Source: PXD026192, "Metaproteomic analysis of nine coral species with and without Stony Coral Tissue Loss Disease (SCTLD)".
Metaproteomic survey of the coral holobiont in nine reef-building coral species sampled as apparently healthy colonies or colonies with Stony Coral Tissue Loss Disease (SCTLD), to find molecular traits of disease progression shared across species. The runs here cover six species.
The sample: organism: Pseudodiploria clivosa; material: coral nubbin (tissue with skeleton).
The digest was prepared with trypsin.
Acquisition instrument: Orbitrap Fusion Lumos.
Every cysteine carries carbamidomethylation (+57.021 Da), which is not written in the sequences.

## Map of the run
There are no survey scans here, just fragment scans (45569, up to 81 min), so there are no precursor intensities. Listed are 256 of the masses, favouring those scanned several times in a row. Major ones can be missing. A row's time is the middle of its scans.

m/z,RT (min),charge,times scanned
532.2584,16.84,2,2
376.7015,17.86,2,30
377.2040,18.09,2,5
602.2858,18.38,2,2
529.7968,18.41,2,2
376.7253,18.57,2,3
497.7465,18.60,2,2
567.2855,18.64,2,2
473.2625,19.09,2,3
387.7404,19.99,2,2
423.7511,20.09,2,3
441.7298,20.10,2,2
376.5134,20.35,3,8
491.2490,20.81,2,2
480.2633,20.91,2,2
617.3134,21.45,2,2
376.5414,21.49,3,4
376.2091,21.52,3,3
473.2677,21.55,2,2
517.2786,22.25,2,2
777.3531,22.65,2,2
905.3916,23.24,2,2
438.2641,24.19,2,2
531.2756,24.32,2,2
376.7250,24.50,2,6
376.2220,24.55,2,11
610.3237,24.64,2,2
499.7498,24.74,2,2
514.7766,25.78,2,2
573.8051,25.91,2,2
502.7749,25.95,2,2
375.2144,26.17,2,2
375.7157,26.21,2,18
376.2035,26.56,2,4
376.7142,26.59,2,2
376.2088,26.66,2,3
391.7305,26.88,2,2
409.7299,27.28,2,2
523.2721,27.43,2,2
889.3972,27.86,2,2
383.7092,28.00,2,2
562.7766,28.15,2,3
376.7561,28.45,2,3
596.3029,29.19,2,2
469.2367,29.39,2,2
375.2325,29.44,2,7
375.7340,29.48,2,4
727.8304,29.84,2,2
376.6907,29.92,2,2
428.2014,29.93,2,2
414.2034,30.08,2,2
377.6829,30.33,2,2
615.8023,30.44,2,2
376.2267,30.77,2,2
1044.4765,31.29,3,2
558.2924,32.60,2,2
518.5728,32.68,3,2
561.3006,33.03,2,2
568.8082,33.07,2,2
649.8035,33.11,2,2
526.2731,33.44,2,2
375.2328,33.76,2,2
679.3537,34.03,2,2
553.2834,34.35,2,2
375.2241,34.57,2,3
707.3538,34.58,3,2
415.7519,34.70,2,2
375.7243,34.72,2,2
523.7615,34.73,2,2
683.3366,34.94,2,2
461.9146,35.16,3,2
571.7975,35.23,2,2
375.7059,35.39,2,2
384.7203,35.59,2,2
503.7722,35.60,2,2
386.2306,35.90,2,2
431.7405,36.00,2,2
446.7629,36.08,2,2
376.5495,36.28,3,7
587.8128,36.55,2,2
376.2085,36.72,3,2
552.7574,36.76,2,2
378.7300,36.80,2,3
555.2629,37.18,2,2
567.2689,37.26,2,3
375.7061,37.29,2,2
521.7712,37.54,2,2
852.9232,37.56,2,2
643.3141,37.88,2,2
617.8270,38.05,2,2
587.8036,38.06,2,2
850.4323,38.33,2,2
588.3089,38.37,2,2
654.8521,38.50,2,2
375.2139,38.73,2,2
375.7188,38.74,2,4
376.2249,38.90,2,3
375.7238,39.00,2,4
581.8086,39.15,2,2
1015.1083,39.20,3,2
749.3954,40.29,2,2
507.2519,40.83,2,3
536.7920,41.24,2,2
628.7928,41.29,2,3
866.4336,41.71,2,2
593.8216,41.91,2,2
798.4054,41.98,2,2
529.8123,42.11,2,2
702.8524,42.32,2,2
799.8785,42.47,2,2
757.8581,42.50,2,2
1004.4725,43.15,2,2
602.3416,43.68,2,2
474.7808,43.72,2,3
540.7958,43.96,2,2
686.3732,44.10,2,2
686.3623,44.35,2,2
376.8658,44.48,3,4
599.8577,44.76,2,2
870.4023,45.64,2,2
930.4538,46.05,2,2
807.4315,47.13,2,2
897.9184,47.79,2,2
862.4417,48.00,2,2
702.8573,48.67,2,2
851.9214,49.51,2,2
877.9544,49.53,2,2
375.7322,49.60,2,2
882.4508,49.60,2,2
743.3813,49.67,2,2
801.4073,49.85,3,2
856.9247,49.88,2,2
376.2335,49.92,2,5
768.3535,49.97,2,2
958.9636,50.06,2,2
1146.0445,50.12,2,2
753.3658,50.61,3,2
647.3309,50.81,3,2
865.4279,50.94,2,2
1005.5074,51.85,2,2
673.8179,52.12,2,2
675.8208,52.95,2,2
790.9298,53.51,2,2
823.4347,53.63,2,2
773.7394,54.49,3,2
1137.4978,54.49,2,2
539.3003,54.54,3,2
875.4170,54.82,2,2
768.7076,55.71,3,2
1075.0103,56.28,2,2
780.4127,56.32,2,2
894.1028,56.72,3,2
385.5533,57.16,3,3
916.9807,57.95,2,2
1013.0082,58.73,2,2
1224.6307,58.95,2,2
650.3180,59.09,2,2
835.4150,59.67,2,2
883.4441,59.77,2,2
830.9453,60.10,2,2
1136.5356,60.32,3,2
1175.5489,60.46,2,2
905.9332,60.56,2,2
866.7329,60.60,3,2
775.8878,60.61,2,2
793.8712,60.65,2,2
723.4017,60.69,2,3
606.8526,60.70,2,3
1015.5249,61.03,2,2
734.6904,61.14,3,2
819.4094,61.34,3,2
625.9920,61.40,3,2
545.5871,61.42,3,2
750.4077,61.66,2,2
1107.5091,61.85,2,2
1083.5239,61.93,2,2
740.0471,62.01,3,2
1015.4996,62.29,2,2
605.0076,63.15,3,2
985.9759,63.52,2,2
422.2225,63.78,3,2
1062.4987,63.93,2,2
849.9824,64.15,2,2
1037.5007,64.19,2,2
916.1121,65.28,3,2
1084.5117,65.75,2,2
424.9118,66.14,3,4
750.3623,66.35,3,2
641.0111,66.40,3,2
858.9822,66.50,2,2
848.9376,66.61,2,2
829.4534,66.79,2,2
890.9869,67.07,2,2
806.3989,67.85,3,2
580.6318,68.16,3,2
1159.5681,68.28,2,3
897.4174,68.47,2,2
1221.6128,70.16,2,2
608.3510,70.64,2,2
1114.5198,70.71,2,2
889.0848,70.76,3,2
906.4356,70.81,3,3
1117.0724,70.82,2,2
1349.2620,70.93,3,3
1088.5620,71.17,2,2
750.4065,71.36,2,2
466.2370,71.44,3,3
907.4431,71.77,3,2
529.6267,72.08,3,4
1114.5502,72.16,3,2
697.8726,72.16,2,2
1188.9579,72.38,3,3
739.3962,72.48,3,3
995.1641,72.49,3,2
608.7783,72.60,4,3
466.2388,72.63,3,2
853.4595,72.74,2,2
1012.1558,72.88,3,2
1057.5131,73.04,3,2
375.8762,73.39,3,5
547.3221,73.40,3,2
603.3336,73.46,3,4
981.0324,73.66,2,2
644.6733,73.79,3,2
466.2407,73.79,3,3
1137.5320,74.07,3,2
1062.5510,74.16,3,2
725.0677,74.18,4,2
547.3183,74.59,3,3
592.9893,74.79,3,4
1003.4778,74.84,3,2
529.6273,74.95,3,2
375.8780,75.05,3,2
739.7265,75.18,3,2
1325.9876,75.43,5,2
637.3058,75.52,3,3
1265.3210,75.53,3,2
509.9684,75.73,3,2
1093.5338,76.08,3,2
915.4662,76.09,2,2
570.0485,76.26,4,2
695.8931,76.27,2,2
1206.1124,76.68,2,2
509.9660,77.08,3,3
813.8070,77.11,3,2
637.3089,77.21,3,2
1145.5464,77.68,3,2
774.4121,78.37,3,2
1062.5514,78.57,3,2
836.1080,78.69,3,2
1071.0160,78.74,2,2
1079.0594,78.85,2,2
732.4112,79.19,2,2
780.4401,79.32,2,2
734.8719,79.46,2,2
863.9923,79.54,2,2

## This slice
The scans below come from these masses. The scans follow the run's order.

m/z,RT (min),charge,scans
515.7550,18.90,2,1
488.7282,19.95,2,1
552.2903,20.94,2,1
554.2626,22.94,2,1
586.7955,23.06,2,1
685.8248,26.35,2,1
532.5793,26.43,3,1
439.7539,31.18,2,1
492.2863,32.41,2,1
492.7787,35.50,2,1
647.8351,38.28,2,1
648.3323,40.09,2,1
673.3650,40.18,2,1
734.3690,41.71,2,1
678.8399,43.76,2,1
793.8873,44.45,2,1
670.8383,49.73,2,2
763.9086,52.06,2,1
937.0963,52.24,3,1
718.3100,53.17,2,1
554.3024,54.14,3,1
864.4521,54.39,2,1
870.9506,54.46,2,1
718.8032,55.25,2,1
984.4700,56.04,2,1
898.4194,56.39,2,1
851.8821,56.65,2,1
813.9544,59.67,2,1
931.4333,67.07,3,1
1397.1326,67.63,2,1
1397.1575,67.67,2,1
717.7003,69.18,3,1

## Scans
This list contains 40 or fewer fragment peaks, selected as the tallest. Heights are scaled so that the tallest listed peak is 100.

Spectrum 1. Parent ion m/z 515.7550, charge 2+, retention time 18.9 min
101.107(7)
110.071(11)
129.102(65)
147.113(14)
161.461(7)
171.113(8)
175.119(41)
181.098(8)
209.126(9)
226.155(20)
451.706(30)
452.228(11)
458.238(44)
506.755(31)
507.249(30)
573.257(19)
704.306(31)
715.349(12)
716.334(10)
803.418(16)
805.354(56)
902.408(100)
Fragment ions:
175.119  y1 +R
573.257  y5
704.306  y6 +M
805.354  y7 +T
902.408  y8 +P
451.706  y8(2+)
226.155  b2 +KP
458.238  b4 +TM
209.126  b2-NH3
101.107  a1
506.755  precursor-H2O(2+)
507.249  precursor-NH3(2+)
Peptide: KPTMDAPN(deam)R
ID confidence: secure, 98%

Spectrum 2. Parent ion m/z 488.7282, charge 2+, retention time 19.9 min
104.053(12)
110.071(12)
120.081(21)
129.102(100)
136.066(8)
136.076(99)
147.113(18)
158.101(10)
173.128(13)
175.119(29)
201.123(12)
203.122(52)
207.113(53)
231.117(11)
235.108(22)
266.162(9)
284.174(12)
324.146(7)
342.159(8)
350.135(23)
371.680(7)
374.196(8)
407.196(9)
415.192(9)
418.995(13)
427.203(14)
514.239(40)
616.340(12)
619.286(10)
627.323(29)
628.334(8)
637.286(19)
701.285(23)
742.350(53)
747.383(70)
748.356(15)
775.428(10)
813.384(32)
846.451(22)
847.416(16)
Fragment ions:
175.119  y1 +R
427.203  y3 +HN(deam)
514.239  y4 +S
627.323  y5 +L
742.350  y6 +D
371.680  y6(2+)
813.384  y7 +A
407.196  y7(2+)
235.108  b2 +YA
350.135  b3 +D
207.113  a2
173.128  internal-LS-CO
201.123  internal-LS
110.071  immonium H
136.076  immonium Y
Peptide: YADLSHN(deam)R
ID confidence: probable, 95%

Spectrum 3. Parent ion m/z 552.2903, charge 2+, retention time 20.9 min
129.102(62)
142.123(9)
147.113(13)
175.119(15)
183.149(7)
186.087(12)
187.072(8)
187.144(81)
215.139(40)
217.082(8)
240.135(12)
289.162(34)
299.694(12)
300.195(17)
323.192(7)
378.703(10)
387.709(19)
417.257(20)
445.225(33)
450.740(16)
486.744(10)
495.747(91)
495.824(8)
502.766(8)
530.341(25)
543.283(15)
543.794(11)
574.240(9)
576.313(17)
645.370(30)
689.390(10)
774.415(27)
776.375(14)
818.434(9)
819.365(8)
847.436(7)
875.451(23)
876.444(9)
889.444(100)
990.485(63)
Fragment ions: none made
Peptide: no peptide assigned

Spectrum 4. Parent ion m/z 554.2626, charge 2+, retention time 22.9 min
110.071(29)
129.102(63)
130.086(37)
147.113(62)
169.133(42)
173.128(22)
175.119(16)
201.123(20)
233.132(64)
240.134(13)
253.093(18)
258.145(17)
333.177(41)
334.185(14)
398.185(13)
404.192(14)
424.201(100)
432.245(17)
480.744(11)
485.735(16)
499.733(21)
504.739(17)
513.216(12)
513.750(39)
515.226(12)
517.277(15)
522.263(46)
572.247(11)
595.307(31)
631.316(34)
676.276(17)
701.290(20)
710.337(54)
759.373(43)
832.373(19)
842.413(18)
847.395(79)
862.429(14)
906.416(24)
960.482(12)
Fragment ions:
147.113  y1 +K
333.177  y3 +GE
432.245  y4 +V
595.307  y5 +Y
710.337  y6 +D
847.395  y7 +H
424.201  y7(2+)
960.482  y8 +L
480.744  y8(2+)
398.185  b3 +M(ox)LH
513.216  b4 +D
676.276  b5 +Y
832.373  b7 +VG
129.102  y1-H2O
130.086  y1-NH3
258.145  y2-H2O
334.185  b3-CH4SO
233.132  a2
522.263  precursor-CH4SO(2+)
253.093  internal-HD
515.226  internal-HDYV
110.071  immonium H
Peptide: M(ox)LHDYVGEK
ID confidence: secure, 99%

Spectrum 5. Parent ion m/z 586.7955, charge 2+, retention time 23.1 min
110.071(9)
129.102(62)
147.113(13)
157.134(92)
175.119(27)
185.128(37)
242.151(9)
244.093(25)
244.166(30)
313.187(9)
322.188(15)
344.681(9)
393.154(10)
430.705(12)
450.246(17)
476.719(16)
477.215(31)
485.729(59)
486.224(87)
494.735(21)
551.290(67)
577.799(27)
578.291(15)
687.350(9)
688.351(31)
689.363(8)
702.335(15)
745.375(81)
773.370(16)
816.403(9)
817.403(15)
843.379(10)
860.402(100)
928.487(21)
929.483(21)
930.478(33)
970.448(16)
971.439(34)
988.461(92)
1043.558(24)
Fragment ions:
175.119  y1 +R
322.188  y2 +F
450.246  y3 +Q
551.290  y4 +T
688.351  y5 +H
344.681  y5(2+)
745.375  y6 +G
860.402  y7 +D
430.705  y7(2+)
988.461  y8 +Q
494.735  y8(2+)
185.128  b2 +AL
313.187  b3 +Q
843.379  y7-NH3
970.448  y8-H2O
971.439  y8-NH3
485.729  y8-H2O(2+)
486.224  y8-NH3(2+)
157.134  a2
242.151  internal-LQ
244.093  internal-QD
110.071  immonium H
Peptide: ALQDGHTQFR
ID confidence: secure, 99%

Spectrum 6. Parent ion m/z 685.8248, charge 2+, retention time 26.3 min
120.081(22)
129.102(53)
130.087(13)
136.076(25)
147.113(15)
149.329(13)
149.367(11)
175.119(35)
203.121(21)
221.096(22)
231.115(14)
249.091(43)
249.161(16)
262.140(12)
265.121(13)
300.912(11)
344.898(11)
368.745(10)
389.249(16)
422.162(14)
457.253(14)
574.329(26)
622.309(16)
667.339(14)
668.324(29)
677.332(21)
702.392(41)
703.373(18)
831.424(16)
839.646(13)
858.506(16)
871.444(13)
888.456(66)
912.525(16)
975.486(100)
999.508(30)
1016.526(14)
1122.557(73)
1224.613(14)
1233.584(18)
Fragment ions:
175.119  y1 +R
389.249  y3 +TI
574.329  y5 +GQ
702.392  y6 +Q
831.424  y7 +E
888.456  y8 +G
975.486  y9 +S
1122.557  y10 +F
249.091  b2 +M(ox)T
221.096  a2
120.081  immonium F
Peptide: M(ox)TFSGEQGQTIR
ID confidence: secure, 99%

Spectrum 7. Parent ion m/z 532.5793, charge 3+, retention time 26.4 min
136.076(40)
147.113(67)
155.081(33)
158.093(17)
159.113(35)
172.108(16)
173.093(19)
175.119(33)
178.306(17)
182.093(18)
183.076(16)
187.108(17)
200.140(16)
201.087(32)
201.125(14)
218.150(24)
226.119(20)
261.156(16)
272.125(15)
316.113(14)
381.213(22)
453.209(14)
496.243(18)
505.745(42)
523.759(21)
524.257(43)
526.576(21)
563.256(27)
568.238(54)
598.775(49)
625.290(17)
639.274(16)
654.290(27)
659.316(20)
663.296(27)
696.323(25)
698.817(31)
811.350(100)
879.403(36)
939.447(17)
Fragment ions: none made
Peptide: no reliable match

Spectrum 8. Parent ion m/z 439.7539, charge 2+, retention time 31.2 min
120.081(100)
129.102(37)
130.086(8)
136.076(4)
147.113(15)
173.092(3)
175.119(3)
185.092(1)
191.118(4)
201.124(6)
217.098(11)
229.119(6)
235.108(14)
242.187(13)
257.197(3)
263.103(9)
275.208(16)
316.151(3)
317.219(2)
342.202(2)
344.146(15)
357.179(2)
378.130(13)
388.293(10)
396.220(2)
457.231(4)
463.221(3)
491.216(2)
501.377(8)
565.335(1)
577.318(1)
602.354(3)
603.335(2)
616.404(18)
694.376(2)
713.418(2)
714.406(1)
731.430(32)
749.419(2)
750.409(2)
Fragment ions:
147.113  y1 +K
275.208  y2 +K
388.293  y3 +I
501.377  y4 +L
616.404  y5 +D
731.430  y6 +D
263.103  b2 +FD
378.130  b3 +D
491.216  b4 +L
129.102  y1-H2O
130.086  y1-NH3
257.197  y2-H2O
713.418  y6-H2O
714.406  y6-NH3
235.108  a2
463.221  a4
201.124  internal-DL-CO
229.119  internal-DL
242.187  internal-IK
342.202  internal-DLI
344.146  internal-DDL
457.231  internal-DDLI
120.081  immonium F
Peptide: FDDLIKK
ID confidence: secure, 98%

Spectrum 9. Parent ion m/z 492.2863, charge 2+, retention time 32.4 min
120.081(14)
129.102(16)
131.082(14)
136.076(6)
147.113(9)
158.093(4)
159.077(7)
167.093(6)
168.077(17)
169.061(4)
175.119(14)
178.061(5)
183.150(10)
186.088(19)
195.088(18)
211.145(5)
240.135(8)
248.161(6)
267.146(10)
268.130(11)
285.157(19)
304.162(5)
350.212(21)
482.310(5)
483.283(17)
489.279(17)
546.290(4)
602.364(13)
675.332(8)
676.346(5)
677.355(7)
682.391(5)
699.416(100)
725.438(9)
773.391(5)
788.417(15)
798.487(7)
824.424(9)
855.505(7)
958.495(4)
Fragment ions:
175.119  y1 +R
489.279  y4 +NSL
602.364  y5 +I
699.416  y6 +P
350.212  y6(2+)
798.487  y7 +V
855.505  y8 +G
186.088  b2 +QG
285.157  b3 +V
682.391  y6-NH3
168.077  b2-H2O
169.061  b2-NH3
267.146  b3-H2O
268.130  b3-NH3
158.093  a2
483.283  precursor-H2O(2+)
183.150  internal-PI-CO
211.145  internal-PI
Peptide: QGVPINSLR
ID confidence: uncertain, 50%
Runners-up: QGVPLNSLR (uncertain, 50%)

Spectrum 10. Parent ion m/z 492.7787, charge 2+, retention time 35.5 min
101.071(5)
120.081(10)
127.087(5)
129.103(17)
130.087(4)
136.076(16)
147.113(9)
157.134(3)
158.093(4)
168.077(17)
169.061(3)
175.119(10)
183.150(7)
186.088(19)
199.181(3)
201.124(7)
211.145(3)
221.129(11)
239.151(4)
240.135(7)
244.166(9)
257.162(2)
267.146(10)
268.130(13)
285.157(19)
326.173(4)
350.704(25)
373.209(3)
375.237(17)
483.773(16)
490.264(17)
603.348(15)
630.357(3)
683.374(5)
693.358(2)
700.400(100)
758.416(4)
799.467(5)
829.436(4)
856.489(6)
Fragment ions:
175.119  y1 +R
375.237  y3 +SL
490.264  y4 +N(deam)
603.348  y5 +I
700.400  y6 +P
350.704  y6(2+)
799.467  y7 +V
856.489  y8 +G
186.088  b2 +QG
285.157  b3 +V
683.374  y6-NH3
168.077  b2-H2O
169.061  b2-NH3
267.146  b3-H2O
268.130  b3-NH3
101.071  a1
158.093  a2
257.162  a3
483.773  precursor-H2O(2+)
183.150  internal-PI-CO
201.124  internal-SL
211.145  internal-PI
326.173  internal-PIN(deam)
Peptide: QGVPIN(deam)SLR
ID confidence: uncertain, 50%
Runners-up: QGVPLN(deam)SLR (uncertain, 50%)

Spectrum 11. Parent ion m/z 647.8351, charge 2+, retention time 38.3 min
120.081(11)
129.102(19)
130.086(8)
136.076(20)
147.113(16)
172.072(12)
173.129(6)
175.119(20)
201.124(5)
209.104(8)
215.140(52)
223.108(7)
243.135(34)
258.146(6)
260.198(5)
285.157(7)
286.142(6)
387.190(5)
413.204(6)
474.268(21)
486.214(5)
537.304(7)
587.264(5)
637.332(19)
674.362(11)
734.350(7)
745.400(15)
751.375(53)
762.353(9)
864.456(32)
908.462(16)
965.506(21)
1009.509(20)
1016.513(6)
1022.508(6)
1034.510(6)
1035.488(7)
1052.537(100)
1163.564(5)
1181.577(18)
Fragment ions:
175.119  y1 +R
474.268  y4 +GLE
637.332  y5 +Y
751.375  y6 +N
864.456  y7 +L
965.506  y8 +T
1052.537  y9 +S
1181.577  y10 +E
243.135  b2 +LE
734.350  y6-NH3
1163.564  y10-H2O
413.204  b4-H2O
215.140  a2
136.076  immonium Y
Peptide: LESTLNYGLER
ID confidence: secure, 99%

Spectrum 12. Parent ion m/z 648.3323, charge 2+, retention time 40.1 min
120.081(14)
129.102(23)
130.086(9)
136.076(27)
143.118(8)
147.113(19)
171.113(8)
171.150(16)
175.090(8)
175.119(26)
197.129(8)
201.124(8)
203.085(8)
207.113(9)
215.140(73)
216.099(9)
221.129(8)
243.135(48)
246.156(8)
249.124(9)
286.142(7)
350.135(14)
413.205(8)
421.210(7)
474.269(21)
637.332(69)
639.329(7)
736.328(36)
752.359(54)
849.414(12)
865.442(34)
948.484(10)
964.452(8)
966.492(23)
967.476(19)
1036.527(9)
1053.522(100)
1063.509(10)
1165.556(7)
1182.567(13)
Compared with scan 11, this peptide measures about 0.99 Da heavier. Recurring here: scan 11's b2, y1, y4 and y5. Moved by the same mass: scan 11's y6 to 752.359, y7 to 865.442, y8 to 966.492, y9 to 1053.522, y10 to 1182.567.
Fragment ions:
175.119  y1 +R
474.269  y4 +GLE
637.332  y5 +Y
752.359  y6 +N(deam)
865.442  y7 +L
966.492  y8 +T
1053.522  y9 +S
1182.567  y10 +E
243.135  b2 +LE
948.484  y8-H2O
413.205  b4-H2O
215.140  a2
639.329  precursor-H2O(2+)
143.118  internal-GL-CO
171.113  internal-GL
136.076  immonium Y
Peptide: LESTLN(deam)YGLER
ID confidence: secure, 99%

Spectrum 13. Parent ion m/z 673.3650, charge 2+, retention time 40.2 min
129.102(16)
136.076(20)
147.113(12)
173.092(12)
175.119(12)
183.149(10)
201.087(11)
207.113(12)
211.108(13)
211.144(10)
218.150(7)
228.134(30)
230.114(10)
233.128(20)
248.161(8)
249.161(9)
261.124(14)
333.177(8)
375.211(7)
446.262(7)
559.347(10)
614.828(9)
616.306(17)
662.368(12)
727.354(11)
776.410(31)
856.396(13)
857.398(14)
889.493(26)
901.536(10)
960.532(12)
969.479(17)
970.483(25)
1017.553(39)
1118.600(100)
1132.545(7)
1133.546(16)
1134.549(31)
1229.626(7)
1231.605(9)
Fragment ions:
147.113  y1 +K
218.150  y2 +A
333.177  y3 +D
446.262  y4 +L
559.347  y5 +L
901.536  y9
201.087  b2 +AE
129.102  y1-H2O
173.092  a2
Peptide: AEDQASAILLDAK picked at isotope +1
ID confidence: probable, 90%

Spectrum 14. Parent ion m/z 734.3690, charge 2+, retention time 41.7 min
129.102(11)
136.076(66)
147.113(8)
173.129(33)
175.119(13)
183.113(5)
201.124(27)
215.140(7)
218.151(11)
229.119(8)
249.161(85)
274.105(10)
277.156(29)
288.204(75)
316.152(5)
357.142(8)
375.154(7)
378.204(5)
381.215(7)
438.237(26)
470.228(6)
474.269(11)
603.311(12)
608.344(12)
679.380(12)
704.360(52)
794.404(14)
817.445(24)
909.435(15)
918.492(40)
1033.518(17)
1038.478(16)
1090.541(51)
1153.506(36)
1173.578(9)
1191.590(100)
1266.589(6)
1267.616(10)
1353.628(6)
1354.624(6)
Fragment ions:
147.113  y1 +K
218.151  y2 +A
381.215  y3 +Y
438.237  y4 +G
608.344  y6 +GI
679.380  y7 +A
794.404  y8 +D
909.435  y9 +D
1038.478  y10 +E
1153.506  y11 +N(deam)
1266.589  y12 +I
1353.628  y13 +S
201.124  b2 +LS
129.102  y1-H2O
183.113  b2-H2O
173.129  a2
316.152  internal-SIN(deam)
136.076  immonium Y
1354.624  y13 iso1
Peptide: LSIN(deam)EDDAGIGYAK picked at isotope +1
ID confidence: probable, 85%

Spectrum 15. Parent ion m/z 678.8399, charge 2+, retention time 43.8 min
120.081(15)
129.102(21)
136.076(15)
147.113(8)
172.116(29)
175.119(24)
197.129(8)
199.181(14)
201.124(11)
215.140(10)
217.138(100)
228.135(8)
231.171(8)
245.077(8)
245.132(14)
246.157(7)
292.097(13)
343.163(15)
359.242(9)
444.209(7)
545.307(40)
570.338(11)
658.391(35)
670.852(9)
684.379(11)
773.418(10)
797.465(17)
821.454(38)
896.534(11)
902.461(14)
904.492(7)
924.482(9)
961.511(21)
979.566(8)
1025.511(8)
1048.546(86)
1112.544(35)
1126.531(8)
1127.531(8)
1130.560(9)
Fragment ions:
175.119  y1 +R
246.157  y2 +A
359.242  y3 +L
545.307  y5 +GE
658.391  y6 +L
821.454  y7 +Y
1025.511  y9 +GM(ox)
1112.544  y10 +S
245.132  b2 +MI
904.492  y8-CH4SO
961.511  y9-CH4SO
1048.546  y10-CH4SO
217.138  a2
201.124  internal-IS
292.097  internal-SGM(ox)
136.076  immonium Y
Peptide: MISGM(ox)YLGELAR
ID confidence: secure, 99%

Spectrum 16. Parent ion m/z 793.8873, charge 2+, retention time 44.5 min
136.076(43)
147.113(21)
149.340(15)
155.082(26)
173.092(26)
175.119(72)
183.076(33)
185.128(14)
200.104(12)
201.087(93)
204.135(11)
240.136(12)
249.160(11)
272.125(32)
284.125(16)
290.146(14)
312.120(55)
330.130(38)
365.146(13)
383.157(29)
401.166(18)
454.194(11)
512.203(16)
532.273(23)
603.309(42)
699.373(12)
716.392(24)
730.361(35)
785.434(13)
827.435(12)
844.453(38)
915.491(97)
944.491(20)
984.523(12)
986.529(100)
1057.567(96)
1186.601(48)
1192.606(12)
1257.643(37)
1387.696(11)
Fragment ions: none made
Peptide: unassigned

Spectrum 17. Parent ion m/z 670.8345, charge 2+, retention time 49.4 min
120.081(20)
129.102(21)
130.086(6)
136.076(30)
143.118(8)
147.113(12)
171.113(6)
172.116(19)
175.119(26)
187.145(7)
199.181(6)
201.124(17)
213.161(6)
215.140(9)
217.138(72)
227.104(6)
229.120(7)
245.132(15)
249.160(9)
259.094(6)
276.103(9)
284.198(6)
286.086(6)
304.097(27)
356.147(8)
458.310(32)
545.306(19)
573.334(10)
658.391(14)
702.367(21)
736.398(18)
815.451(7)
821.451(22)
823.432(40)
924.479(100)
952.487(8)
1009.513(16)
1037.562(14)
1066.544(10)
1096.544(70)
Against scan 15, this peptide measures about 16.01 Da lighter. The peaks in common include scan 15's b2, y1, y5, y6 and y7. Moved by the same mass: scan 15's y9 to 1009.513, y10 to 1096.544.
Fragment ions:
175.119  y1 +R
545.306  y5
658.391  y6 +L
821.451  y7 +Y
952.487  y8 +M
1009.513  y9 +G
1096.544  y10 +S
245.132  b2 +MI
217.138  a2
276.103  internal-SGM
136.076  immonium Y
Peptide: MISGMYLGELAR
ID confidence: probable, 90%
Likely interfering peptide: GDMITSYDGILR/2 at m/z 670.83, with b3 304.097, y4 458.310, y5 573.334, y6 736.398, y7 823.432, y8 924.479, y9 1037.562

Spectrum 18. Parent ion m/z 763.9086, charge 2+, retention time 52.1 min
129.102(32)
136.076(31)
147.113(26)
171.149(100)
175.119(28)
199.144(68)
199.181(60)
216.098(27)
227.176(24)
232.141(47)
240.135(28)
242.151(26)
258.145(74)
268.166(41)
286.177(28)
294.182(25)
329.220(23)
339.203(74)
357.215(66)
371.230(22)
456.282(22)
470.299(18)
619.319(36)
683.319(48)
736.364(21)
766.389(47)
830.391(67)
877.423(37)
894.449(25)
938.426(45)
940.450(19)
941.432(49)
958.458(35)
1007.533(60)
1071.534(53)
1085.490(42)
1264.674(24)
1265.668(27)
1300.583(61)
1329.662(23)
Fragment ions:
147.113  y1 +K
294.182  y2 +F
683.319  y6
830.391  y7 +F
1071.534  y9 +LQ
199.144  b2 +VV
286.177  b3 +S
357.215  b4 +A
456.282  b5 +V
129.102  y1-H2O
619.319  y6-CH4SO
766.389  y7-CH4SO
894.449  y8-CH4SO
1007.533  y9-CH4SO
1264.674  y12-CH4SO
268.166  b3-H2O
339.203  b4-H2O
171.149  a2
329.220  a4
240.135  internal-VSA-H2O
242.151  internal-LQ
258.145  internal-VSA
371.230  internal-SAVL
1265.668  y12-CH4SO iso1
Peptide: VVSAVLQFGNM(ox)AFK
ID confidence: secure, 99%

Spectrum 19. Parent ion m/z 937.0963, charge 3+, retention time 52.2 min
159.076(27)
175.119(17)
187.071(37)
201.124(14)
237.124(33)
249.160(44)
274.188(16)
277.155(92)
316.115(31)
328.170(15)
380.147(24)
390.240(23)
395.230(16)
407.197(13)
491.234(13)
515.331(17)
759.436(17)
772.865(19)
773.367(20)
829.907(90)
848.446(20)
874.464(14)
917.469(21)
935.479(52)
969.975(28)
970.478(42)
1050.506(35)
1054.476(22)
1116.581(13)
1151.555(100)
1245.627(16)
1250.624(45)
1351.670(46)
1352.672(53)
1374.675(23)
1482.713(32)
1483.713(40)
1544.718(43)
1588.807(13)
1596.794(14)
Fragment ions:
759.436  y7
874.464  y8 +D
1116.581  y10 +LE
1245.627  y11 +E
1374.675  y12 +E
1588.807  y14 +TI
187.071  b2 +N(deam)A
316.115  b3 +E
159.076  a2
Peptide: N(deam)AEADLDSM(ox)QETIEELEDGKADLQK
ID confidence: probable, 85%

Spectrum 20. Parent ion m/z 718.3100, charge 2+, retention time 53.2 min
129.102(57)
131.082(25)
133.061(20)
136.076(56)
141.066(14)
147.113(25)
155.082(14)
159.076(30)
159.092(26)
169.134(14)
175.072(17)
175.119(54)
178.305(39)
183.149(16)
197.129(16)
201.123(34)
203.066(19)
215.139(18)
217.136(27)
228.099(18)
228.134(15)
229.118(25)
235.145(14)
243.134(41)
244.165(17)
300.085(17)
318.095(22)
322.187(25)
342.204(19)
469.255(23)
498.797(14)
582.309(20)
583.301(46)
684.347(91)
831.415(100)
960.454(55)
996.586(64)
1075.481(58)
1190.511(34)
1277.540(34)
Fragment ions:
175.119  y1 +R
322.187  y2 +F
469.255  y3 +F
583.301  y4 +N
684.347  y5 +T
831.415  y6 +F
960.454  y7 +E
1075.481  y8 +D
1190.511  y9 +D
1277.540  y10 +S
159.076  b2 +AS
141.066  b2-H2O
228.099  b3-H2O
131.082  a2
175.072  internal-SS
203.066  internal-SD
300.085  internal-SDD-H2O
318.095  internal-SDD
Peptide: ASSDDEFTNFFR
ID confidence: secure, 99%

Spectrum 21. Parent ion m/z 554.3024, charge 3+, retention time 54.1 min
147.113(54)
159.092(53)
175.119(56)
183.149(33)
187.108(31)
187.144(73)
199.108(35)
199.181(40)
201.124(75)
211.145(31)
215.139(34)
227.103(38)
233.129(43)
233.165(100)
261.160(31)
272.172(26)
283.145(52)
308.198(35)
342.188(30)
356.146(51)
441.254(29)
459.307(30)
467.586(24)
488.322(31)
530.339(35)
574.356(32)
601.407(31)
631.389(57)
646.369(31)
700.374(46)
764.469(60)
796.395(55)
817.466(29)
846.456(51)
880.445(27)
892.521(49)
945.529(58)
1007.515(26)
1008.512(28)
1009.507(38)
Fragment ions:
147.113  y1 +K
459.307  y4 +GVR
530.339  y5 +A
631.389  y6 +T
817.466  y7 +W
945.529  y9 +GA
700.374  y13(2+)
261.160  b2 +FL
233.165  a2
356.146  internal-PEE
159.092  immonium W
Peptide: FLPEEVGAWTAGVRK picked at isotope +1
ID confidence: secure, 99%

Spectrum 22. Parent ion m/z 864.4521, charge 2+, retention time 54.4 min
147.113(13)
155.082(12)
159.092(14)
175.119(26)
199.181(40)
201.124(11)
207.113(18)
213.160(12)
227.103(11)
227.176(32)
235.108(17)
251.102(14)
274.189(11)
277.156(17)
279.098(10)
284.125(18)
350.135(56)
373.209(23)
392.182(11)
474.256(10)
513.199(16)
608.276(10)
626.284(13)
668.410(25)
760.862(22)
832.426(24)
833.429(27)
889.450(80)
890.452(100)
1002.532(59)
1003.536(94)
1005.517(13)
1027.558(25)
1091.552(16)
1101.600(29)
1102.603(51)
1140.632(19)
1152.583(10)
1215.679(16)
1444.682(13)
Fragment ions:
175.119  y1 +R
832.426  y10
889.450  y11 +G
1002.532  y12 +I
1101.600  y13 +V
235.108  b2 +SF
350.135  b3 +D
513.199  b4 +Y
626.284  b5 +L
608.276  b5-H2O
207.113  a2
392.182  internal-DYL
833.429  y10 iso1
890.452  y11 iso1
1003.536  y12 iso1
1102.603  y13 iso1
Peptide: SFDYLVIGGGSGGLASAR picked at isotope +1
ID confidence: probable, 90%

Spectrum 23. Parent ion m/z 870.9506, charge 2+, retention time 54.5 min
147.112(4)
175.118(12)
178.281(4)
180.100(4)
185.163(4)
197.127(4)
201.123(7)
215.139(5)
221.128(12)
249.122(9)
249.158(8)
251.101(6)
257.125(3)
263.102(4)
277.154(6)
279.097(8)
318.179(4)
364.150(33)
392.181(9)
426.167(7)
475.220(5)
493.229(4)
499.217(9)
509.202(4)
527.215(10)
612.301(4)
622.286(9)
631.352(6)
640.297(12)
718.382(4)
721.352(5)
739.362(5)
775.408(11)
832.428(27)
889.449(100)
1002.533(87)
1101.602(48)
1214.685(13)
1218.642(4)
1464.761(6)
Fragment ions: none made
Peptide: no confident match

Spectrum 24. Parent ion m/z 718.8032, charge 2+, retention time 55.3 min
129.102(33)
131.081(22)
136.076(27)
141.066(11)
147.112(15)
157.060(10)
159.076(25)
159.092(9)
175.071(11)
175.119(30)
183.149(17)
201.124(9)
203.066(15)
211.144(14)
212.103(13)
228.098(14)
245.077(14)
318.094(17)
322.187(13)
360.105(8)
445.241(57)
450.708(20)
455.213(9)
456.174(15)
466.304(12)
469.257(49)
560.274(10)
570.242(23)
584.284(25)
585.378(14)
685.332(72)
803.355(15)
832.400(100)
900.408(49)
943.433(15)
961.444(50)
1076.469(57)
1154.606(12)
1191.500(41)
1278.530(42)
Against scan 20, this peptide measures about 0.99 Da heavier. The peaks in common include scan 20's b2, y1, y2 and y3. Moved by the same mass: that scan's y4 to 584.284, y5 to 685.332, y6 to 832.400, y7 to 961.444, y8 to 1076.469.
Fragment ions:
175.119  y1 +R
322.187  y2 +F
469.257  y3 +F
584.284  y4 +N(deam)
685.332  y5 +T
832.400  y6 +F
961.444  y7 +E
1076.469  y8 +D
1191.500  y9 +D
1278.530  y10 +S
159.076  b2 +AS
943.433  y7-H2O
141.066  b2-H2O
228.098  b3-H2O
131.081  a2
157.060  internal-SS-H2O
175.071  internal-SS
203.066  internal-SD
245.077  internal-DE
318.094  internal-SDD
360.105  internal-DDE
Peptide: ASSDDEFTN(deam)FFR
ID confidence: secure, 99%

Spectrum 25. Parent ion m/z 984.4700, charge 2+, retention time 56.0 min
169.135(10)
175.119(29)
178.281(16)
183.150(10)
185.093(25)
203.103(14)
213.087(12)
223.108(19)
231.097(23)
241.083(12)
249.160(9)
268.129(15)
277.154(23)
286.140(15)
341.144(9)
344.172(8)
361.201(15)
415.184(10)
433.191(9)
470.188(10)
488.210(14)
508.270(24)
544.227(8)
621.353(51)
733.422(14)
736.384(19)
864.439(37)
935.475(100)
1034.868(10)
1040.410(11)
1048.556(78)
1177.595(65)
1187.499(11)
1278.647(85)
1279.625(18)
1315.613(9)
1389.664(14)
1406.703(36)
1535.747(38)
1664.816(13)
Fragment ions:
175.119  y1 +R
361.201  y2 +W
508.270  y3 +F
621.353  y4 +I
736.384  y5 +D
864.439  y6 +Q
935.475  y7 +A
1048.556  y8 +I
1177.595  y9 +E
1278.647  y10 +T
1406.703  y11 +Q
1535.747  y12 +Q(deam)
1664.816  y13 +Q(deam)
203.103  b2 +TT
433.191  b4 +TQ(deam)
344.172  y2-NH3
1389.664  y11-NH3
185.093  b2-H2O
286.140  b3-H2O
415.184  b4-H2O
544.227  b5-H2O
213.087  internal-TQ(deam)-H2O
231.097  internal-TQ(deam)
Peptide: TTTQ(deam)Q(deam)QTEIAQDIFWR
ID confidence: secure, 99%

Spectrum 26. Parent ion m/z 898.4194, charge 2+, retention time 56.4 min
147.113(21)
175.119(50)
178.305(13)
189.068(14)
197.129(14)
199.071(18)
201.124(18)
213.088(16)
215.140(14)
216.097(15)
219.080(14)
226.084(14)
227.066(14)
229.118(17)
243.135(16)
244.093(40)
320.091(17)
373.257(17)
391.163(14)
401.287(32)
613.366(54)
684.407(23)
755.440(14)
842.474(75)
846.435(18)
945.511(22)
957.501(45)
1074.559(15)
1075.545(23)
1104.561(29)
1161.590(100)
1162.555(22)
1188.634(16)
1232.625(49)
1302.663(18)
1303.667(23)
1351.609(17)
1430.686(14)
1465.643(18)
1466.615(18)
Fragment ions:
175.119  y1 +R
401.287  y3 +II
613.366  y5 +PD
684.407  y6 +A
755.440  y7 +A
842.474  y8 +S
957.501  y9 +D
1104.561  y10 +F
1161.590  y11 +G
1232.625  y12 +A
189.068  b2 +GM
1430.686  y14-CH4SO
201.124  internal-LD-CO
213.088  internal-PD
219.080  internal-M(ox)A
229.118  internal-LD
391.163  internal-AGFD
Peptide: GMLDM(ox)AGFDSAAPDIIR
ID confidence: secure, 98%

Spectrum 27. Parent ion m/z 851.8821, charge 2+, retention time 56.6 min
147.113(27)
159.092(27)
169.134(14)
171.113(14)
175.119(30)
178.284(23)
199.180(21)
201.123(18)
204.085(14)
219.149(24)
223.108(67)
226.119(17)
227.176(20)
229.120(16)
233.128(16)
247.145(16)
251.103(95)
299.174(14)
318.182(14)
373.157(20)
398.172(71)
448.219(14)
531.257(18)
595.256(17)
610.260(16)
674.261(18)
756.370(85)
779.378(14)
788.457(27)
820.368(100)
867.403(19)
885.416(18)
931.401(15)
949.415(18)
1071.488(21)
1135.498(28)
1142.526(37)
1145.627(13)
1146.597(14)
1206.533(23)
Fragment ions:
147.113  y1 +K
448.219  y3 +WN(deam)
595.256  y4 +M(ox)
820.368  y6 +PQ
949.415  y7 +E
1135.498  y8 +W
1206.533  y9 +A
251.103  b2 +SY
398.172  b3 +F
531.257  y4-CH4SO
756.370  y6-CH4SO
885.416  y7-CH4SO
931.401  y7-H2O
1071.488  y8-CH4SO
1142.526  y9-CH4SO
223.108  a2
171.113  internal-VA
219.149  internal-FV-CO
226.119  internal-PQ
247.145  internal-FV
318.182  internal-FVA
373.157  internal-PQM(ox)
674.261  internal-PQM(ox)WN(deam)
159.092  immonium W
Peptide: SYFVAWEPQM(ox)WN(deam)K
ID confidence: secure, 98%

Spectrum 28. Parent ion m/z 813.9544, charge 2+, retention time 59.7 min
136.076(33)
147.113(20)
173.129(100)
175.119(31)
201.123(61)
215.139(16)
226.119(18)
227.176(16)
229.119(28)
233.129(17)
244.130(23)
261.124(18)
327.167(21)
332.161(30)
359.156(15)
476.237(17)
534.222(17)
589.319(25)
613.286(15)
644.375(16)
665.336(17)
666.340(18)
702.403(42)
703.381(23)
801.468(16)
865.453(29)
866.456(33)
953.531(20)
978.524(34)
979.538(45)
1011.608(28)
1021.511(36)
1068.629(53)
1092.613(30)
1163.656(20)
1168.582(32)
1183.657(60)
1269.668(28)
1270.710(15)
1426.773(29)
Fragment ions:
147.113  y1 +K
476.237  y4 +DDV
589.319  y5 +L
702.403  y6 +I
801.468  y7 +V
1011.608  y9 +PL
1068.629  y10 +G
1183.657  y11 +N(deam)
1426.773  y14 +SGV
201.123  b2 +TV
327.167  b4-H2O
173.129  a2
226.119  internal-VSG-H2O
227.176  internal-IL
229.119  internal-LD
244.130  internal-VSG
359.156  internal-SGVN(deam)
Peptide: TVSGVN(deam)GPLVILDDVK
ID confidence: secure, 99%

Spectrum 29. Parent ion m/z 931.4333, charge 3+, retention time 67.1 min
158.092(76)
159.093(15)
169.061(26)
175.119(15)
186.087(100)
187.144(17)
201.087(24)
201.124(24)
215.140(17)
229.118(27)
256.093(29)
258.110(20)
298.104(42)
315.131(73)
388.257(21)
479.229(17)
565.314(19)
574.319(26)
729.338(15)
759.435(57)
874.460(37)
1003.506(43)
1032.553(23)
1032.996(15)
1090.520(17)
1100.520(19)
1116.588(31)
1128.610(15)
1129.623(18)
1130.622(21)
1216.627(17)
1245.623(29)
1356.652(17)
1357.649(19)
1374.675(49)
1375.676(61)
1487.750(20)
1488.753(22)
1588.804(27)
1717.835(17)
Compared with scan 19, the neutral mass is about 16.99 Da lighter. Recurring here: scan 19's y7, y8, y10, y11, y12 and y14.
Fragment ions:
388.257  y3 +LQK
574.319  y5 +AD
759.435  y7 +GK
874.460  y8 +D
1003.506  y9 +E
1116.588  y10 +L
1245.623  y11 +E
1374.675  y12 +E
1487.750  y13 +I
1588.804  y14 +T
1717.835  y15 +E
186.087  b2 +NA
315.131  b3 +E
1356.652  y12-H2O
1357.649  y12-NH3
169.061  b2-NH3
298.104  b3-NH3
158.092  a2
187.144  internal-TI-CO
201.087  internal-AE
201.124  internal-DL-CO
215.140  internal-TI
229.118  internal-DL
258.110  internal-QE
1375.676  y12 iso1
1488.753  y13 iso1
Peptide: NAEADLDSMQETIEELEDGKADLQK
ID confidence: secure, 99%

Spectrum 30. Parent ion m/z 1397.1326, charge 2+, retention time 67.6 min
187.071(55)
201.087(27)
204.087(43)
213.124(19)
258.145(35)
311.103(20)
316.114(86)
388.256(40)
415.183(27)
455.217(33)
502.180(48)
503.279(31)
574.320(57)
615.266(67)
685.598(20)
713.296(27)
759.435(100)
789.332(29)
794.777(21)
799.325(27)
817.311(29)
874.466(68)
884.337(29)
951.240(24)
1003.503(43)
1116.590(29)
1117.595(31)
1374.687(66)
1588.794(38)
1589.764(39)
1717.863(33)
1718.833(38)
Against scan 29, this peptide measures about 0.97 Da heavier. Recurring here: that scan's y5, y7, y8, y9, y10, y12, y14 and y15.
Fragment ions:
388.256  y3 +LQK
503.279  y4 +D
574.320  y5 +A
759.435  y7 +GK
874.466  y8 +D
1003.503  y9 +E
1116.590  y10 +L
1374.687  y12 +EE
1588.794  y14 +TI
1717.863  y15 +E
187.071  b2 +N(deam)A
316.114  b3 +E
502.180  b5 +AD
615.266  b6 +L
817.311  b8 +DS
258.145  y2-NH3
799.325  b8-H2O
789.332  a8
201.087  internal-AE
415.183  internal-ADLD
1117.595  y10 iso1
Peptide: N(deam)AEADLDSMQETIEELEDGKADLQK
ID confidence: secure, 98%

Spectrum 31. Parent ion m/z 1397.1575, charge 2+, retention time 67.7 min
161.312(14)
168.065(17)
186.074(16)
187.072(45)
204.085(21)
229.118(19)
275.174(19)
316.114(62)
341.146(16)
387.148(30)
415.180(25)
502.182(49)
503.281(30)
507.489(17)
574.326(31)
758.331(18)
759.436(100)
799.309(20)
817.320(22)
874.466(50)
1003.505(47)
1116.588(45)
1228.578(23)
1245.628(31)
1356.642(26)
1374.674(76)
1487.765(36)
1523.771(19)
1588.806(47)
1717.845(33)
The same precursor as scan 30 and at about the same time. Shared peaks include scan 30's y5, y7, y8, y9, y10, y12, y14 and y15.
Fragment ions:
275.174  y2 +QK
503.281  y4 +DL
574.326  y5 +A
759.436  y7 +GK
874.466  y8 +D
1003.505  y9 +E
1116.588  y10 +L
1245.628  y11 +E
1374.674  y12 +E
1487.765  y13 +I
1588.806  y14 +T
1717.845  y15 +E
187.072  b2 +N(deam)A
316.114  b3 +E
387.148  b4 +A
502.182  b5 +D
817.320  b8 +LDS
799.309  b8-H2O
229.118  internal-DL
415.180  internal-ADLD
Peptide: N(deam)AEADLDSMQETIEELEDGKADLQK
ID confidence: probable, 90%

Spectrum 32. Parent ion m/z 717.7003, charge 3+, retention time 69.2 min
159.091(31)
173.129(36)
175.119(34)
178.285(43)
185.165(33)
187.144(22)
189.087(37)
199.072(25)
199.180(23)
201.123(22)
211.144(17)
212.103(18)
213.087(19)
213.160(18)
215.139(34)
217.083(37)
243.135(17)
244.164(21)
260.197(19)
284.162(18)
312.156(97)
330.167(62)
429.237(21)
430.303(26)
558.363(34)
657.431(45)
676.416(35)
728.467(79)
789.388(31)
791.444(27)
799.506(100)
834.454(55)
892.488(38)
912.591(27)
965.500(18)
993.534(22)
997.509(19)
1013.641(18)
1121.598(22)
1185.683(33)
Fragment ions:
260.197  y2 +LK
187.144  y3(2+) +L
430.303  y4 +G
558.363  y5 +Q
657.431  y6 +V
728.467  y7 +A
799.506  y8 +A
912.591  y9 +L
1013.641  y10 +T
1185.683  y12 +GD
217.083  b2 +N(deam)T
330.167  b3 +L
429.237  b4 +V
199.072  b2-H2O
312.156  b3-H2O
189.087  a2
185.165  internal-LV-CO
213.160  internal-LV
215.139  internal-TL
Peptide: N(deam)TLVGSDDYGDTLAAVQGLLK
ID confidence: probable, 95%

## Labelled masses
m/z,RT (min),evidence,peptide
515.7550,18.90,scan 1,KPTMDAPN(deam)R
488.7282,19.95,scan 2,YADLSHN(deam)R
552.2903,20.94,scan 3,unassigned
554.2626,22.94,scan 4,M(ox)LHDYVGEK
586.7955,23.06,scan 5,ALQDGHTQFR
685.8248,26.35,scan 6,M(ox)TFSGEQGQTIR
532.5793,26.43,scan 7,unassigned
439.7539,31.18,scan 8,FDDLIKK
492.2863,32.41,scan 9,QGVPINSLR (I or L uncertain)
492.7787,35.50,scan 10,QGVPIN(deam)SLR (I or L uncertain)
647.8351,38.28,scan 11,LESTLNYGLER
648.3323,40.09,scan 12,LESTLN(deam)YGLER
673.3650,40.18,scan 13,AEDQASAILLDAK picked at isotope +1
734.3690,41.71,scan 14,LSIN(deam)EDDAGIGYAK picked at isotope +1
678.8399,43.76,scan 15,MISGM(ox)YLGELAR
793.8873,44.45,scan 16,unassigned
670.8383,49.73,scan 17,MISGMYLGELAR
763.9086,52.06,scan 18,VVSAVLQFGNM(ox)AFK
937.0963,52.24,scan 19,N(deam)AEADLDSM(ox)QETIEELEDGKADLQK
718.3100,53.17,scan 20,ASSDDEFTNFFR
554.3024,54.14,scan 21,FLPEEVGAWTAGVRK picked at isotope +1
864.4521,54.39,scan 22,SFDYLVIGGGSGGLASAR picked at isotope +1
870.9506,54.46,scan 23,unassigned
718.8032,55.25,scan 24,ASSDDEFTN(deam)FFR
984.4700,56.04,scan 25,TTTQ(deam)Q(deam)QTEIAQDIFWR
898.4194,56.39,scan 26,GMLDM(ox)AGFDSAAPDIIR
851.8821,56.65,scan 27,SYFVAWEPQM(ox)WN(deam)K
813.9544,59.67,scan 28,TVSGVN(deam)GPLVILDDVK
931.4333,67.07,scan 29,NAEADLDSMQETIEELEDGKADLQK
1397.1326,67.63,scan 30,N(deam)AEADLDSMQETIEELEDGKADLQK
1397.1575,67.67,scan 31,N(deam)AEADLDSMQETIEELEDGKADLQK
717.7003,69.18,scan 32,N(deam)TLVGSDDYGDTLAAVQGLLK